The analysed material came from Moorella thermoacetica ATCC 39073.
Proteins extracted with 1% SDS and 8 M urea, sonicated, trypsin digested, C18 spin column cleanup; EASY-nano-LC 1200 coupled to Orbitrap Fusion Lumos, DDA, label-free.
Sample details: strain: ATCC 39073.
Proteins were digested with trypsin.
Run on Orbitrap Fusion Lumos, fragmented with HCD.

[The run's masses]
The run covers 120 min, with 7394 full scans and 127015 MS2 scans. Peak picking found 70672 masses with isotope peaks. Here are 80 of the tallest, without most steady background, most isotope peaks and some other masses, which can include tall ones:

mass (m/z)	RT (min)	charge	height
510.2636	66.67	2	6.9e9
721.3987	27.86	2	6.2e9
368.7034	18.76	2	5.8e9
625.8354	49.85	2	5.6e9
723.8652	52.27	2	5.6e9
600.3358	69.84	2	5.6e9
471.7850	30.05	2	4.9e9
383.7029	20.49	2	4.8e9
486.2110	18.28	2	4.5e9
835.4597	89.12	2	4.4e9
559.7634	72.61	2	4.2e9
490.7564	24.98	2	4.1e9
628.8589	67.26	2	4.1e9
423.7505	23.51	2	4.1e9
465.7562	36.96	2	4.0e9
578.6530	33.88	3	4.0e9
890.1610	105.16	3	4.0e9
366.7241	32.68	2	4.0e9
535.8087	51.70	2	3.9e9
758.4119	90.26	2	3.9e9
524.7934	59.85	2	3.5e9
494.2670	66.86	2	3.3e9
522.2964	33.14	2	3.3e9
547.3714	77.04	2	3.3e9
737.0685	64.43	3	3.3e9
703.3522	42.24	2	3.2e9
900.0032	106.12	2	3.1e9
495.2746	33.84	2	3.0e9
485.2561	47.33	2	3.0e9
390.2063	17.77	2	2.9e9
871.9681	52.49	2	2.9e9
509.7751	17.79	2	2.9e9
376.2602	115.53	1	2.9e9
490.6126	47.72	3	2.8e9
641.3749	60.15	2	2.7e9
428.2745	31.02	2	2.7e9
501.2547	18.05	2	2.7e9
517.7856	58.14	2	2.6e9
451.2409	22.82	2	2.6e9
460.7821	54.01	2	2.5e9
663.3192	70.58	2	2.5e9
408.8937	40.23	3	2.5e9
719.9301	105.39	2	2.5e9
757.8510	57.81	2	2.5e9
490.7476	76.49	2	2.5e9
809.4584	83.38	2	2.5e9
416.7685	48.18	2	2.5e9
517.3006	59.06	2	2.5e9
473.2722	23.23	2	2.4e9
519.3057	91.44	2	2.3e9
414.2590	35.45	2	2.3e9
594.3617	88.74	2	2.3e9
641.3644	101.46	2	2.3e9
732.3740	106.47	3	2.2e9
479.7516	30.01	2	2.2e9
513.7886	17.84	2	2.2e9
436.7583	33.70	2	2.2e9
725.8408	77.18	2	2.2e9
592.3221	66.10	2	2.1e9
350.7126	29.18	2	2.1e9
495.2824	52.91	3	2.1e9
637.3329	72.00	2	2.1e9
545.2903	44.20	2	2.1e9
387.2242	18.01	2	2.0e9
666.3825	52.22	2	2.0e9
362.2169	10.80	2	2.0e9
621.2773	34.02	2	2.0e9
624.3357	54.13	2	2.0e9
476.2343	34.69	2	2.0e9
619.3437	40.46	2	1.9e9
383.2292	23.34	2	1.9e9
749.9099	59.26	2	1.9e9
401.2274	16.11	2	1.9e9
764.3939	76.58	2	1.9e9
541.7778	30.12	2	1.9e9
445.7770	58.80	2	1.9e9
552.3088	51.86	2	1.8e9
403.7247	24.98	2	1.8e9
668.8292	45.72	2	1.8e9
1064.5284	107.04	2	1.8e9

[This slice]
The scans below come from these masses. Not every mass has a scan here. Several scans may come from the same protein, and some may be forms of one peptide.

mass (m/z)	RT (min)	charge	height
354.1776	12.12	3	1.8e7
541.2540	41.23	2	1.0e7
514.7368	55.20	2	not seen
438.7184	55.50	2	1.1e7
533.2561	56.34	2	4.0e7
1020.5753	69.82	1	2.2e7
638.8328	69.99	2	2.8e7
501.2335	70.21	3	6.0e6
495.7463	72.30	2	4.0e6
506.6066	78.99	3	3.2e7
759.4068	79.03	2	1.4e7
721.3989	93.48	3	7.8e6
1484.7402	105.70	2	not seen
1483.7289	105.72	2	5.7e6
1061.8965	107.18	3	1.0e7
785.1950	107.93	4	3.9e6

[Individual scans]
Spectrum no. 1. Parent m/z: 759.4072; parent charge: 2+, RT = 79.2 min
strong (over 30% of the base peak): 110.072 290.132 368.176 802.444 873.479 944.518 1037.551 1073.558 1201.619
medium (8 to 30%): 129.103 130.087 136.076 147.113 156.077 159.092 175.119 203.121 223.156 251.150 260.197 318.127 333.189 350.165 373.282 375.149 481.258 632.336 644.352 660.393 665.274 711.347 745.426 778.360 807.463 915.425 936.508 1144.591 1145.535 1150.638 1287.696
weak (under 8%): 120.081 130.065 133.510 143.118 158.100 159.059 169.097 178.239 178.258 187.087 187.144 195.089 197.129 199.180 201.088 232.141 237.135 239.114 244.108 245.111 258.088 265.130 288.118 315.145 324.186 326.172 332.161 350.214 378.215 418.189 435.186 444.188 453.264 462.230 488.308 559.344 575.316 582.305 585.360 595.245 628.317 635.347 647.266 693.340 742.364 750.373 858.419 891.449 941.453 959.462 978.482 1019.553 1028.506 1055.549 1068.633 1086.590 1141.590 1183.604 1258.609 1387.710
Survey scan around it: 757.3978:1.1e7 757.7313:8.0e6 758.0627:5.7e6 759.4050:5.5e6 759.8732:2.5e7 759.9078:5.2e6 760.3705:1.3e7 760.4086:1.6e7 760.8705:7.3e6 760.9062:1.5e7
ID: MVHITEFTADLIK, confident
Protein: Putative sulfite reductase-associated electron transfer protein DsrK (Moth_1606, Q2RI27)
Fragment assignments:
- H immonium, 110.072
- F immonium, 120.081
- y1-18, 129.103
- y1-17, 130.087
- y1, 147.113
- a2, 203.121
- y2, 260.197
- internal TAD, 288.118
- b3-18, 350.165
- b3, 368.176
- y3, 373.282
- internal FTAD, 435.186
- a4, 453.264
- b4, 481.258
- y4, 488.308
- y5, 559.344
- b5, 582.305
- y11-18(2+), 635.347
- y11(2+), 644.352
- y6, 660.393
- b6-18, 693.340
- b6, 711.347
- y7, 807.463
- b7, 858.419
- y8, 936.508
- b8-18, 941.453
- b8, 959.462
- y9, 1037.551
- b10, 1145.535
- y10, 1150.638
- b11, 1258.609
- y11, 1287.696
Probable co-eluting peptide: MWGAEAAGLGLETGR (2+), giving y1 175.119, y2 232.141, b2 318.127, y3 333.189, b3 375.149, y4 462.230, y5 575.316, y6 632.336, y7 745.426, y8 802.444, y9 873.479, y10 944.518, y11 1073.558, y12 1144.591, y13 1201.619

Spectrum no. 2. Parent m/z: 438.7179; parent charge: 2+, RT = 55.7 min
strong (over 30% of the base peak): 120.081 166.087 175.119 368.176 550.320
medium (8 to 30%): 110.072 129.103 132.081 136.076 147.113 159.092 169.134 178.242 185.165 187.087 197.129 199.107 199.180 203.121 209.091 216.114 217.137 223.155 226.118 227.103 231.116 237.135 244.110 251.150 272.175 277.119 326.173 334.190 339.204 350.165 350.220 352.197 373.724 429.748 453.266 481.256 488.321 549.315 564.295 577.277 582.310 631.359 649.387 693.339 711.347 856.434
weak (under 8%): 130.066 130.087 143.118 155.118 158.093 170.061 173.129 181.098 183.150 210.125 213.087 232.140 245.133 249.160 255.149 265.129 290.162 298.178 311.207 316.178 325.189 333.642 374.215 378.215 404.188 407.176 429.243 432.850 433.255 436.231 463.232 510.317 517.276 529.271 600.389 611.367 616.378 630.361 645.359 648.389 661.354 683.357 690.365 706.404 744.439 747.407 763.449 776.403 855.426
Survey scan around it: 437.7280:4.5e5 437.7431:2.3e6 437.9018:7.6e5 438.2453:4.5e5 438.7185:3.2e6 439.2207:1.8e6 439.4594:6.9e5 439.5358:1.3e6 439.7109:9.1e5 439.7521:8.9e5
Relative to scan 1, this peptide measures about 641.38 Da lighter. The peaks in common include that scan's b3, b4, b5 and b6. Moved by the same mass: scan 1's y7 to 166.087 (y1 here).
ID: MVHITEF, fairly confident
Protein: Putative sulfite reductase-associated electron transfer protein DsrK (Moth_1606, Q2RI27)
Fragment assignments:
- H immonium, 110.072
- F immonium, 120.081
- y1, 166.087
- a2, 203.121
- b2, 231.116
- y2-18, 277.119
- internal HIT-18, 334.190
- b3-18, 350.165
- internal VHI, 350.220
- internal HIT, 352.197
- b3, 368.176
- a4, 453.266
- b4, 481.256
- b5-18, 564.295
- b5, 582.310
- a6, 683.357
- b6-18, 693.339
- b6, 711.347

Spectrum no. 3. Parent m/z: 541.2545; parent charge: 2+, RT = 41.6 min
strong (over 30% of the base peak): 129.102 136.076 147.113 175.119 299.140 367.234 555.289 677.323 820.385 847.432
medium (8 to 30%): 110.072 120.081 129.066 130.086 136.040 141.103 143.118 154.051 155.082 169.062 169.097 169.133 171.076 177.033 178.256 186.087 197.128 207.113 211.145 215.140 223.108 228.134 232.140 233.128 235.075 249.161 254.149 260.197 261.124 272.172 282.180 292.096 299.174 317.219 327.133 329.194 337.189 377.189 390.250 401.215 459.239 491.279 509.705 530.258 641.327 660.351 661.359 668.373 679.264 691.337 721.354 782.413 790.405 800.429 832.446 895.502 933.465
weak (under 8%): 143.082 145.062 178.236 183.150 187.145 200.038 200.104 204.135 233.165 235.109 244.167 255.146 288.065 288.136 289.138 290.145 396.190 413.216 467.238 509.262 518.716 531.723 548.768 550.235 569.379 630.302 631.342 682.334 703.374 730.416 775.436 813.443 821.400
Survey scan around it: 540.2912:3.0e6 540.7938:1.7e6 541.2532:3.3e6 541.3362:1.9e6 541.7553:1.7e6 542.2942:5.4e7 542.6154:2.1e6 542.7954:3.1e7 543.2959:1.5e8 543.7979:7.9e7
ID: SM(+15.99)GLFEEPR, confident
Protein: Putative sulfite reductase-associated electron transfer protein DsrK (Moth_1606, Q2RI27)
Fragment assignments:
- F immonium, 120.081
- b2-64, 171.076
- y1, 175.119
- b2, 235.075
- y2-17, 255.146
- y2, 272.172
- b3, 292.096
- y3, 401.215
- y4, 530.258
- y5, 677.323
- y6, 790.405
- y7, 847.432

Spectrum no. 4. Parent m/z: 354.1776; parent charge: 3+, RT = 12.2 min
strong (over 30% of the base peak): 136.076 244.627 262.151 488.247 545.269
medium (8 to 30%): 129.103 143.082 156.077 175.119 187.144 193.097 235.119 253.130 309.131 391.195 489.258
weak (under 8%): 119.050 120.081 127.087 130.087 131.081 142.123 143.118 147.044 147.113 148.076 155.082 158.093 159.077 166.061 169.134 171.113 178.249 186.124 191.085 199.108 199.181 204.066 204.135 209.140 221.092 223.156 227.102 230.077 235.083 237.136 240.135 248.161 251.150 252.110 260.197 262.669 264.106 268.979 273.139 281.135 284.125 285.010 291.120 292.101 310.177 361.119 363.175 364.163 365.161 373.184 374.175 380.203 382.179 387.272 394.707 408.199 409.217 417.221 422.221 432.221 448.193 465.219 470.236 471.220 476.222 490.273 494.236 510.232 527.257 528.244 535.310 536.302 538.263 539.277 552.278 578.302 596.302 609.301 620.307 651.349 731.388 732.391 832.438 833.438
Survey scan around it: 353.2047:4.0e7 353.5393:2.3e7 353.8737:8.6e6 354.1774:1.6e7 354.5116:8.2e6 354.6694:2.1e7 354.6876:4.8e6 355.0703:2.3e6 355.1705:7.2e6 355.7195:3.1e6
ID: TGNHVGIEPH, fairly confident
Protein: Putative sulfite reductase-associated electron transfer protein DsrK (Moth_1606, Q2RI27)
Fragment assignments:
- a2, 131.081
- y1, 156.077
- b2, 159.077
- y2-18, 235.119
- y2, 253.130
- y3-18, 364.163
- y7(2+), 394.707
- y5, 552.278
- y6, 651.349

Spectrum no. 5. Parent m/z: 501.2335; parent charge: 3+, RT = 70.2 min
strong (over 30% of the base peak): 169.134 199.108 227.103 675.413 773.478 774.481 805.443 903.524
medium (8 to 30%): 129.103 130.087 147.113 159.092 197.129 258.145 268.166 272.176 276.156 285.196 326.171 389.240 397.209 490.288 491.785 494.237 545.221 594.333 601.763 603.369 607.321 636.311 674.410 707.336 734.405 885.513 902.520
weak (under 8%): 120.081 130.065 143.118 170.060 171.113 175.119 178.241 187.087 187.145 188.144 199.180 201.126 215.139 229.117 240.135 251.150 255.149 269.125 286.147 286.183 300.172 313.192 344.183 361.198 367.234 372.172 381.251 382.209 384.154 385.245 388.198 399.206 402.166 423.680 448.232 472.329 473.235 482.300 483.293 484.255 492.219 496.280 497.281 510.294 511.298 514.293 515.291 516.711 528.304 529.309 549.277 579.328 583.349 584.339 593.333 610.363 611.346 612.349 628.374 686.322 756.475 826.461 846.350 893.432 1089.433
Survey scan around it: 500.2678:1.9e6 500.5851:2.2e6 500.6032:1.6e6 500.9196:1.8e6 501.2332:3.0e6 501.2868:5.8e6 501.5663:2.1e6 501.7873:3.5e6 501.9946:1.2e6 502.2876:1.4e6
ID: WILGGEC(+57.02)GHMWR, fairly confident
Protein: Putative sulfite reductase-associated electron transfer protein DsrK (Moth_1606, Q2RI27)
Fragment assignments:
- W immonium, 159.092
- y1, 175.119
- a2, 272.176
- b2, 300.172
- y2, 361.198
- y6(2+), 423.680
- y8(2+), 516.711
- y9(2+), 545.221
- y10(2+), 601.763
- y5, 686.322
- y6, 846.350
- y9, 1089.433

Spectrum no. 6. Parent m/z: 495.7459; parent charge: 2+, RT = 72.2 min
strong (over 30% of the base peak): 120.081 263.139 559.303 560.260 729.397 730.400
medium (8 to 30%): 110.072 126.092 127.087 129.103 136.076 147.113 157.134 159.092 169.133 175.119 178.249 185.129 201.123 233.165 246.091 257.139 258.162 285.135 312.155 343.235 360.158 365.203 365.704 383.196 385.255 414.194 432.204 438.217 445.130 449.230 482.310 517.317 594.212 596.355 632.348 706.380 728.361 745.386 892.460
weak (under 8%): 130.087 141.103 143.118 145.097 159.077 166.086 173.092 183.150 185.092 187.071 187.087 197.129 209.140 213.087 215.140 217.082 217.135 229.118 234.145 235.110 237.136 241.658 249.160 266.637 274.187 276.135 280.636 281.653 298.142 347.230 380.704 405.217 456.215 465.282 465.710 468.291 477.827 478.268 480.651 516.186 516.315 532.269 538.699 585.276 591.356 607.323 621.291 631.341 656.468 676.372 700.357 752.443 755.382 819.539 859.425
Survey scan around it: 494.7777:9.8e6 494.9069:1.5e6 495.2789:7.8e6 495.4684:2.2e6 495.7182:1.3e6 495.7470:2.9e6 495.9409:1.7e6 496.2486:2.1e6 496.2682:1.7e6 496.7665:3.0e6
ID: HFFQPAPF, fairly confident
Protein: ATP synthase subunit a (atpB, Q2RFX3)
Fragment assignments:
- H immonium, 110.072
- F immonium, 120.081
- y1, 166.086
- a2, 257.139
- y2, 263.139
- b4(2+), 280.636
- b2, 285.135
- b3-18, 414.194
- b3, 432.204
- a4, 532.269
- b4, 560.260
- a6, 700.357
- b6, 728.361

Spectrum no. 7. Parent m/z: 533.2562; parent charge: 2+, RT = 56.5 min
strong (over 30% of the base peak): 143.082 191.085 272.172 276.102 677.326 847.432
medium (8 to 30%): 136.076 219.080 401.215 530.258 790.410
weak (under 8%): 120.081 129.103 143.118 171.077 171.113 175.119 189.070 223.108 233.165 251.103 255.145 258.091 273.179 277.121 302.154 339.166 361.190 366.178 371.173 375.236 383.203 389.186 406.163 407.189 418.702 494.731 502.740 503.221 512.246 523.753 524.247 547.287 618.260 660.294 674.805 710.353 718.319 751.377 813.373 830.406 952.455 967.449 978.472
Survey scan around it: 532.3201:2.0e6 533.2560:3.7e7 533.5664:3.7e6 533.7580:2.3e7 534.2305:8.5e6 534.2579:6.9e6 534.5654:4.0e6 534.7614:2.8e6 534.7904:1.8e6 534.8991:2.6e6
Compared with scan 3, the neutral mass is about 16.00 Da lighter. Recurring here: scan 3's y1, y2, y3, y4, y5, y6 and y7. Moved by the same mass: that scan's b2 to 219.080, b3 to 276.102.
ID: SMGLFEEPR, confident
Protein: Putative sulfite reductase-associated electron transfer protein DsrK (Moth_1606, Q2RI27)
Fragment assignments:
- F immonium, 120.081
- internal GL-28, 143.118
- internal GL, 171.113
- y1, 175.119
- internal MG, 189.070
- a2, 191.085
- b2, 219.080
- y2-17, 255.145
- b3-18, 258.091
- y2, 272.172
- b3, 276.102
- internal FE, 277.121
- internal MGL, 302.154
- y5(2+), 339.166
- a4, 361.190
- b4-18, 371.173
- y3-18, 383.203
- b4, 389.186
- y3, 401.215
- internal FEE, 406.163
- y4-18, 512.246
- p-18(2+), 524.247
- y4, 530.258
- y5-17, 660.294
- y5, 677.326
- y6, 790.410
- y7-17, 830.406
- y7, 847.432
- y8, 978.472

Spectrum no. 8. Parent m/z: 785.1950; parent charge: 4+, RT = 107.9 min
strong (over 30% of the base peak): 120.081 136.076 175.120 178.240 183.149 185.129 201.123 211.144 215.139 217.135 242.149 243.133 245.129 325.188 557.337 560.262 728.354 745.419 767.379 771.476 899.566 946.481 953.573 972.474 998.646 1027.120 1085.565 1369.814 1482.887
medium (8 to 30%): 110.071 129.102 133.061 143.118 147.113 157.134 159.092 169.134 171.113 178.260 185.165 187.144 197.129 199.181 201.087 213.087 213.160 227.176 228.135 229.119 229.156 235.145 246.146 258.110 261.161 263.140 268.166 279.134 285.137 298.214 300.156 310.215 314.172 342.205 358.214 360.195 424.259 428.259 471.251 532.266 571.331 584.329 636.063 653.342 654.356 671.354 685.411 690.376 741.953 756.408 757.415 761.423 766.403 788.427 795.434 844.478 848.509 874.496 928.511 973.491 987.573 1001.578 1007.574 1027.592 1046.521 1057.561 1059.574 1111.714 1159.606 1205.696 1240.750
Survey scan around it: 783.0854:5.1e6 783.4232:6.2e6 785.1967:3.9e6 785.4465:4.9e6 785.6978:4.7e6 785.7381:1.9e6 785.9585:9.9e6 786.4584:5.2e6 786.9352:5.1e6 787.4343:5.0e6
Against scan 6, the neutral mass is about 2147.27 Da heavier. The peaks in common include scan 6's b2, b4 and b6.
ID: HFFQPAPFLFPLNVIEELVKPVSLSLR, confident
Protein: ATP synthase subunit a (atpB, Q2RFX3)
Fragment assignments:
- H immonium, 110.071
- F immonium, 120.081
- y1, 175.120
- b2, 285.137
- internal PLN, 325.188
- internal VIE, 342.205
- y3-17, 358.214
- internal PLNV, 424.259
- a4, 532.266
- y5-18, 557.337
- b4, 560.262
- y12(2+), 685.411
- b6, 728.354
- y13(2+), 741.953
- y7, 771.476
- y15(2+), 848.509
- y8, 899.566
- y17(2+), 953.573
- b8, 972.474
- y9, 998.646
- y18(2+), 1027.120
- a9, 1057.561
- b9, 1085.565
- y10, 1111.714
- y21(2+), 1205.696
- y11, 1240.750
- y12, 1369.814
- y13, 1482.887

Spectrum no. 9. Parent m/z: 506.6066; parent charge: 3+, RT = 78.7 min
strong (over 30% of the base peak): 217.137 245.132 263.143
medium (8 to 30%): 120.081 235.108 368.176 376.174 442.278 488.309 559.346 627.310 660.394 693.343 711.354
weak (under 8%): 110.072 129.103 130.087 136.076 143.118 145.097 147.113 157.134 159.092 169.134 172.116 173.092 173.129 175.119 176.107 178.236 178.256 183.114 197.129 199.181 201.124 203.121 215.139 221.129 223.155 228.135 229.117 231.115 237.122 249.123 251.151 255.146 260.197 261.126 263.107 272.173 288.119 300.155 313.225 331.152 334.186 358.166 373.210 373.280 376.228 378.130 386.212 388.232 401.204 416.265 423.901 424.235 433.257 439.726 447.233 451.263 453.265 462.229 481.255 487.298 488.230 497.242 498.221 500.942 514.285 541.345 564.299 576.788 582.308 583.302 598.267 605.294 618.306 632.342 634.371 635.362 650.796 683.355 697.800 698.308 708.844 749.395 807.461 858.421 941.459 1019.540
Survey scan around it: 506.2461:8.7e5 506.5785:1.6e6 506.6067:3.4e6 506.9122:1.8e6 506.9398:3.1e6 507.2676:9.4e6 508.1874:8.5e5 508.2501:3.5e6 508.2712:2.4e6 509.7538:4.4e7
Same neutral mass as scan 1, at another charge and at about the same time. Shared peaks include that scan's b7, y1, y2, y3, y4, y5, y6 and y7.
ID: MVHITEFTADLIK, confident
Protein: Putative sulfite reductase-associated electron transfer protein DsrK (Moth_1606, Q2RI27)
Fragment assignments:
- H immonium, 110.072
- F immonium, 120.081
- y1-18, 129.103
- y1-17, 130.087
- y1, 147.113
- a2, 203.121
- b2, 231.115
- y2, 260.197
- internal TAD, 288.119
- internal ADL, 300.155
- b3, 368.176
- y3, 373.280
- internal TADL, 401.204
- a4, 453.265
- b4, 481.255
- y4, 488.309
- y5, 559.346
- b5-18, 564.299
- b5, 582.308
- y6, 660.394
- a6, 683.355
- b6-18, 693.343
- b6, 711.354
- y7, 807.461
- b7, 858.421
- b8-18, 941.459
- y9-18, 1019.540

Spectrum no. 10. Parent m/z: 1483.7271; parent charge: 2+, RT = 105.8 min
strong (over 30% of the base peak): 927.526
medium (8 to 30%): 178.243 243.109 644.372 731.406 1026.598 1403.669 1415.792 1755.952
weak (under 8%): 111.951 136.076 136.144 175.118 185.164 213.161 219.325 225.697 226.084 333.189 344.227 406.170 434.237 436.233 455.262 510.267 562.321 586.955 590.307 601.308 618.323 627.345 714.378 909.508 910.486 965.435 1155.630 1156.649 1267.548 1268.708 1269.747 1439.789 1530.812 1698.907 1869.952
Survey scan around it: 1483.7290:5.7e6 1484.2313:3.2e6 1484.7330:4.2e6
ID: VINQYMDTMNGPADFLEVPVSPITGTR as its M+1 isotope, confident
Protein: Putative sulfite reductase-associated electron transfer protein DsrK (Moth_1606, Q2RI27)
Fragment assignments:
- Y immonium, 136.076
- y1, 175.118
- a2, 185.164
- b2, 213.161
- internal NQ, 243.109
- y3, 333.189
- internal NQY, 406.170
- y4, 434.237
- b4, 455.262
- b5-17, 601.308
- b5, 618.323
- y6-17, 627.345
- y6, 644.372
- y7-17, 714.378
- y7, 731.406
- y9-18, 909.508
- y9-17, 910.486
- y9, 927.526
- b8, 965.435
- y10, 1026.598
- y11, 1155.630
- b11, 1267.548
- y12, 1268.708
- y13, 1415.792
- y14, 1530.812
- y16, 1698.907
- y17, 1755.952
- y18, 1869.952

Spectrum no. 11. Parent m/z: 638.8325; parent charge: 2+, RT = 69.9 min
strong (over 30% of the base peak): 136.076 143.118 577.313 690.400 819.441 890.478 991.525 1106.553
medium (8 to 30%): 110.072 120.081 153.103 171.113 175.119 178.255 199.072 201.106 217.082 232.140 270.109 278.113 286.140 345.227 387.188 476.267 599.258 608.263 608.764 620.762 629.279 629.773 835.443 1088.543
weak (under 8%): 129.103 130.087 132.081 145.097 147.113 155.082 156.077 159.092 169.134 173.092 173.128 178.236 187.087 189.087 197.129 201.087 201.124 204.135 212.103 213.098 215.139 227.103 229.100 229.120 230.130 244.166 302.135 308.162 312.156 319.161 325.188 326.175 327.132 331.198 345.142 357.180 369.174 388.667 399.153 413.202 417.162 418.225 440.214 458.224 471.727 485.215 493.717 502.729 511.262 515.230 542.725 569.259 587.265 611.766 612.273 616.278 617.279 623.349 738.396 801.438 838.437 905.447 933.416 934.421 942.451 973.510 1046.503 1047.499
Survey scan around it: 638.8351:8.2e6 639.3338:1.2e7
ID: GIDTAEITMIGR, confident
Protein: Putative sulfite reductase-associated electron transfer protein DsrK (Moth_1606, Q2RI27)
Fragment assignments:
- a2, 143.118
- internal TA-28, 145.097
- b2-18, 153.103
- internal TA-18, 155.082
- b2, 171.113
- internal TA, 173.092
- y1, 175.119
- internal DT-28, 189.087
- internal IT-18, 197.129
- internal DT-18, 199.072
- internal AE, 201.087
- internal ID-28, 201.124
- internal IT, 215.139
- internal DT, 217.082
- internal ID, 229.120
- y2, 232.140
- b3, 286.140
- internal TAE, 302.135
- y3, 345.227
- b4-18, 369.174
- b4, 387.188
- internal DTAE, 417.162
- b5-18, 440.214
- b5, 458.224
- y4, 476.267
- b6-18, 569.259
- y5, 577.313
- b6, 587.265
- y6, 690.400
- y7-18, 801.438
- y7, 819.441
- y8, 890.478
- y9-18, 973.510
- y9, 991.525
- y10-18, 1088.543
- y10, 1106.553

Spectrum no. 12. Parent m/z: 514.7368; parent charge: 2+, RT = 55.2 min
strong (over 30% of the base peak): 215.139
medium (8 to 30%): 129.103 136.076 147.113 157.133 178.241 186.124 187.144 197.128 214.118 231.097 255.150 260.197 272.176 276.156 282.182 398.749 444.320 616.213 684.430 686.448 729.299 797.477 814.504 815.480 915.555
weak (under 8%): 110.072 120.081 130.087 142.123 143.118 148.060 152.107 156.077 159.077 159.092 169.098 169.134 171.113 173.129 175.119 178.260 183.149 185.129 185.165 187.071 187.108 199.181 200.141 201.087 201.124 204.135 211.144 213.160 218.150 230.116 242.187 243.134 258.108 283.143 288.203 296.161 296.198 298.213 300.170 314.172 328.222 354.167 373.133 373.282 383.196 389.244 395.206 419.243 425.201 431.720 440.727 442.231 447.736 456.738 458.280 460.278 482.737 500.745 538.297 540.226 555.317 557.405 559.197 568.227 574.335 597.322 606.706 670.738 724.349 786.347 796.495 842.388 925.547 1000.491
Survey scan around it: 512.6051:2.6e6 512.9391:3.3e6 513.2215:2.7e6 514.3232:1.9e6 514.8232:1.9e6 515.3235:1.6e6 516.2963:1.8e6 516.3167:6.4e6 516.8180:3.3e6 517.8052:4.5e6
Relative to scan 5, this peptide measures about 473.22 Da lighter. The peaks in common include scan 5's b2. Shifted by that mass: scan 5's y6 to 373.133 (y3 here), y9 to 616.213 (y6 here).
ID: WILGGEC(+57.02)GH, fairly confident
Protein: Putative sulfite reductase-associated electron transfer protein DsrK (Moth_1606, Q2RI27)
Fragment assignments:
- H immonium, 110.072
- y1, 156.077
- W immonium, 159.092
- a2, 272.176
- b2, 300.170
- y3, 373.133
- y5, 559.197
- y6, 616.213
- y7, 729.299
- y8, 842.388

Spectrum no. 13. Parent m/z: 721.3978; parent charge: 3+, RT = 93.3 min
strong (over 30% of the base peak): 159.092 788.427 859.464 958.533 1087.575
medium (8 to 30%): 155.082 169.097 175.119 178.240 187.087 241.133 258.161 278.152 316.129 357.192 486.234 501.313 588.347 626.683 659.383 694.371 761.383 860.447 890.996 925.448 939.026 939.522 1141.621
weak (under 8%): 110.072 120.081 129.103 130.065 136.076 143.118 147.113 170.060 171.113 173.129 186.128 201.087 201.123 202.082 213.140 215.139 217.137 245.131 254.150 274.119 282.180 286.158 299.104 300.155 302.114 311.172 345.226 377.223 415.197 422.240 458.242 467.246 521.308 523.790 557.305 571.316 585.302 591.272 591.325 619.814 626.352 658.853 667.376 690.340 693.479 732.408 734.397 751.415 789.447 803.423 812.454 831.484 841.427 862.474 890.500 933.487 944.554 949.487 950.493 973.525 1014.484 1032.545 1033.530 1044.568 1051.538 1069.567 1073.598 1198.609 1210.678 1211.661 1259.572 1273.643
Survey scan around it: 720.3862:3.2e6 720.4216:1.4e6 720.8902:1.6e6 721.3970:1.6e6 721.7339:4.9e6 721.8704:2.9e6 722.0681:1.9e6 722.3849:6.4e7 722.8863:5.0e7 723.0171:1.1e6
ID: WVPGVGVTGVHELVGNALVMK, confident
Protein: Putative sulfite reductase-associated electron transfer protein DsrK (Moth_1606, Q2RI27)
Fragment assignments:
- H immonium, 110.072
- y1-18, 129.103
- y1, 147.113
- W immonium, 159.092
- a2, 258.161
- y2, 278.152
- b2, 286.158
- y3, 377.223
- y19(3+), 626.352
- y19(3+) isotope, 626.683
- y7, 732.408
- y14(2+), 734.397
- y16(2+), 812.454
- y8, 831.484
- y18(2+), 890.500
- y18(2+) isotope, 890.996
- y19(2+), 939.026
- y19(2+) isotope, 939.522
- y9, 944.554
- y10, 1073.598
- y11, 1210.678

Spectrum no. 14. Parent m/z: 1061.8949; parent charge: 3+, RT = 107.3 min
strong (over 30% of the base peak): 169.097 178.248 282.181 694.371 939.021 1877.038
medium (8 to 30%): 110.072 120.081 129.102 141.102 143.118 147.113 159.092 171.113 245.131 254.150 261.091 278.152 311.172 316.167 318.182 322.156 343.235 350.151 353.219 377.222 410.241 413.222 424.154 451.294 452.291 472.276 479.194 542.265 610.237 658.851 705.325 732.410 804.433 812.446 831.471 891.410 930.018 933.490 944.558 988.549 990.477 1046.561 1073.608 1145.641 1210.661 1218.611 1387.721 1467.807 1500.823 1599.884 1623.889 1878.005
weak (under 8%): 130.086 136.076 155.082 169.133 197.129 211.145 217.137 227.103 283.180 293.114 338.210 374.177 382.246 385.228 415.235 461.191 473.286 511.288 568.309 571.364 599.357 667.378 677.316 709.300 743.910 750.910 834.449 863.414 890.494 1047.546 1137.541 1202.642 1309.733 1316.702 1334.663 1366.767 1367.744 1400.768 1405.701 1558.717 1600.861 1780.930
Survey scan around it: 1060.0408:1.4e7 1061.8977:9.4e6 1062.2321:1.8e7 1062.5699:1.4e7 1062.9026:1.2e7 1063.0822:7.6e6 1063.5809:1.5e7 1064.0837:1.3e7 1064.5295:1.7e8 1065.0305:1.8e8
Compared with scan 13, this peptide measures about 1021.49 Da heavier. Recurring here: scan 13's y7, y8, y9, y10, y11, y16(2+), y18(2+) and y19(2+).
ID: AVFPALMEYWVPGVGVTGVHELVGNALVMK, confident
Protein: Putative sulfite reductase-associated electron transfer protein DsrK (Moth_1606, Q2RI27)
Fragment assignments:
- H immonium, 110.072
- F immonium, 120.081
- y1-18, 129.102
- y1-17, 130.086
- Y immonium, 136.076
- a2, 143.118
- y1, 147.113
- W immonium, 159.092
- b2, 171.113
- internal VPG, 254.150
- y2, 278.152
- internal PAL, 282.181
- internal PGVG, 311.172
- internal FPA, 316.167
- b3, 318.182
- internal VPGV, 353.219
- internal LME, 374.177
- y3, 377.222
- internal PGVGV, 410.241
- internal PALM, 413.222
- b4, 415.235
- internal MEY, 424.154
- y4-17, 473.286
- internal EYW, 479.194
- internal PGVGVT, 511.288
- internal PALME, 542.265
- a6, 571.364
- b6, 599.357
- internal MEYW, 610.237
- internal PALMEY, 705.325
- y7, 732.410
- y16(2+), 812.446
- y8, 831.471
- y18(2+), 890.494
- y19-18(2+), 930.018
- y19(2+), 939.021
- y9, 944.558
- y20(2+), 988.549
- y10, 1073.608
- y11, 1210.661
- y12, 1309.733
- y13, 1366.767
- y14, 1467.807
- y16, 1623.889
- y19, 1877.038

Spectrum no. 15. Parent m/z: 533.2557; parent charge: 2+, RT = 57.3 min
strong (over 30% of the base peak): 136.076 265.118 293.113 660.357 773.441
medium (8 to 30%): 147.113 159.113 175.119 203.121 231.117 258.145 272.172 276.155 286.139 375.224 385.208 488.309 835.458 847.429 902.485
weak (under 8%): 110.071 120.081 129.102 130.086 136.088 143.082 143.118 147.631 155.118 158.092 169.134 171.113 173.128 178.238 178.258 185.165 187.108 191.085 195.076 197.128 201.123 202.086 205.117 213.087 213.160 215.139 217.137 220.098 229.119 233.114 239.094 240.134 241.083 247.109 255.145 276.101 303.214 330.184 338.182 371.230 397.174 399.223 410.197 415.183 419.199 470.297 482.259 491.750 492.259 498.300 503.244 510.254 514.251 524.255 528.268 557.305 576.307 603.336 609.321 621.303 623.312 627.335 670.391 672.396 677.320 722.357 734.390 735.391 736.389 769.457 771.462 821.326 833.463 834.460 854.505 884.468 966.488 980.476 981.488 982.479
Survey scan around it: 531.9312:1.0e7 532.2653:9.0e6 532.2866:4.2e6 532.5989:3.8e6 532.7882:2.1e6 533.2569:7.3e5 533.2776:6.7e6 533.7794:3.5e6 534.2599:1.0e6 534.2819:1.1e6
Same precursor as scan 7. Shared peaks include scan 7's b3, y1, y2, y5 and y7.
ID: SMGLFEEPR, fairly confident
Protein: Putative sulfite reductase-associated electron transfer protein DsrK (Moth_1606, Q2RI27)
Fragment assignments:
- F immonium, 120.081
- y1-17, 158.092
- y1, 175.119
- a2, 191.085
- y2-17, 255.145
- y2, 272.172
- b3, 276.101
- p-18(2+), 524.255
- y5, 677.320
- y7, 847.429
Probable co-eluting peptide: YELGDIVEK (2+), giving y1 147.113, y2 276.155, b2 293.113, y3 375.224, y4 488.309, y5 603.336, y6 660.357, y7 773.441, y8 902.485

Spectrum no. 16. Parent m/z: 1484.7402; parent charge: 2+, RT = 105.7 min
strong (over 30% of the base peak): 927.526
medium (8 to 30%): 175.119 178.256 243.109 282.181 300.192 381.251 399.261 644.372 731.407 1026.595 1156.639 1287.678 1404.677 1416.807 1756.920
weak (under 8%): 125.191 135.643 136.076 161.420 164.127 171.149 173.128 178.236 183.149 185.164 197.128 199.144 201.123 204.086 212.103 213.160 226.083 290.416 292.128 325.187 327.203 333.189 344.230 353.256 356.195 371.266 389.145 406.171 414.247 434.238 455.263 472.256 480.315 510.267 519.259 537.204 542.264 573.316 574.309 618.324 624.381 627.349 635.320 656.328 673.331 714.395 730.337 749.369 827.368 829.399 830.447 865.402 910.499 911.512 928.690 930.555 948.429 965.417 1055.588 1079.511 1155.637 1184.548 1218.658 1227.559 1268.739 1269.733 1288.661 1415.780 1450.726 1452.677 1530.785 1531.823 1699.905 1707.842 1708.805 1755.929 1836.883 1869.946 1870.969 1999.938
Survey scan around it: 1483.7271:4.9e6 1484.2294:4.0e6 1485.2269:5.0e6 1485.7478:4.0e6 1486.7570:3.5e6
ID: VINQYMDTMNGPADFLEVPVSPITGTR as its M+3 isotope, tentative; alternatively VINQYMDTMN(+0.98)GPADFLEVPVSPITGTR as its M+2 isotope, tentative
The extra dalton could be deamidation or an isotope peak.
Protein: Putative sulfite reductase-associated electron transfer protein DsrK (Moth_1606, Q2RI27)
Fragment assignments (best match):
- Y immonium, 136.076
- y1, 175.119
- a2, 185.164
- internal VP, 197.128
- b2, 213.160
- internal NQ, 243.109
- internal QY, 292.128
- b3, 327.203
- y3, 333.189
- internal INQ, 356.195
- internal NQY, 406.171
- y4, 434.238
- b4, 455.263
- internal INQY, 519.259
- b5, 618.324
- y6-17, 627.349
- y6, 644.372
- y7, 731.407
- b6, 749.369
- y9-17, 910.499
- y9, 927.526
- y10, 1026.595
- y11, 1155.637
- y11 isotope, 1156.639
- y13, 1415.780
- y17, 1755.929
- y17 isotope, 1756.920

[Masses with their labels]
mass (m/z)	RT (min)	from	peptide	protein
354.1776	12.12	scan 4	TGNHVGIEPH	Putative sulfite reductase-associated electron transfer protein DsrK (Q2RI27)
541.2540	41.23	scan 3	SM(+15.99)GLFEEPR	Putative sulfite reductase-associated electron transfer protein DsrK (Q2RI27)
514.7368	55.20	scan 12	WILGGEC(+57.02)GH	Putative sulfite reductase-associated electron transfer protein DsrK (Q2RI27)
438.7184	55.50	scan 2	MVHITEF	Putative sulfite reductase-associated electron transfer protein DsrK (Q2RI27)
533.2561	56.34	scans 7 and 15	SMGLFEEPR	Putative sulfite reductase-associated electron transfer protein DsrK (Q2RI27)
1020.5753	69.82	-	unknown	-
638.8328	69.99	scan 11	GIDTAEITMIGR	Putative sulfite reductase-associated electron transfer protein DsrK (Q2RI27)
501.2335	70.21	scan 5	WILGGEC(+57.02)GHMWR	Putative sulfite reductase-associated electron transfer protein DsrK (Q2RI27)
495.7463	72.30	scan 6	HFFQPAPF	atpB
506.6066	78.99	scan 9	MVHITEFTADLIK	Putative sulfite reductase-associated electron transfer protein DsrK (Q2RI27)
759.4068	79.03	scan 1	MVHITEFTADLIK	Putative sulfite reductase-associated electron transfer protein DsrK (Q2RI27)
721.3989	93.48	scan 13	WVPGVGVTGVHELVGNALVMK	Putative sulfite reductase-associated electron transfer protein DsrK (Q2RI27)
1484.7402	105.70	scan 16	VINQYMDTMNGPADFLEVPVSPITGTR as its M+3 isotope (uncertain)	Putative sulfite reductase-associated electron transfer protein DsrK (Q2RI27)
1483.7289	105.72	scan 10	VINQYMDTMNGPADFLEVPVSPITGTR as its M+1 isotope	Putative sulfite reductase-associated electron transfer protein DsrK (Q2RI27)
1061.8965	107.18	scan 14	AVFPALMEYWVPGVGVTGVHELVGNALVMK	Putative sulfite reductase-associated electron transfer protein DsrK (Q2RI27)
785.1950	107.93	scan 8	HFFQPAPFLFPLNVIEELVKPVSLSLR	atpB

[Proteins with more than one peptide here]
- Scans 1, 2, 3, 4, 5, 7, 9, 10, 11, 12, 13, 14, 15 and 16: 10 peptides of Putative sulfite reductase-associated electron transfer protein DsrK (Moth_1606, Q2RI27). These scans cover residues 174-185, 208-217, 320-358, 367-379, 406-414 and 486-515 of its 541 residues.
- Scans 6 and 8: 2 peptides of ATP synthase subunit a (atpB, Q2RFX3). These scans cover residues 135-161 of its 218 residues.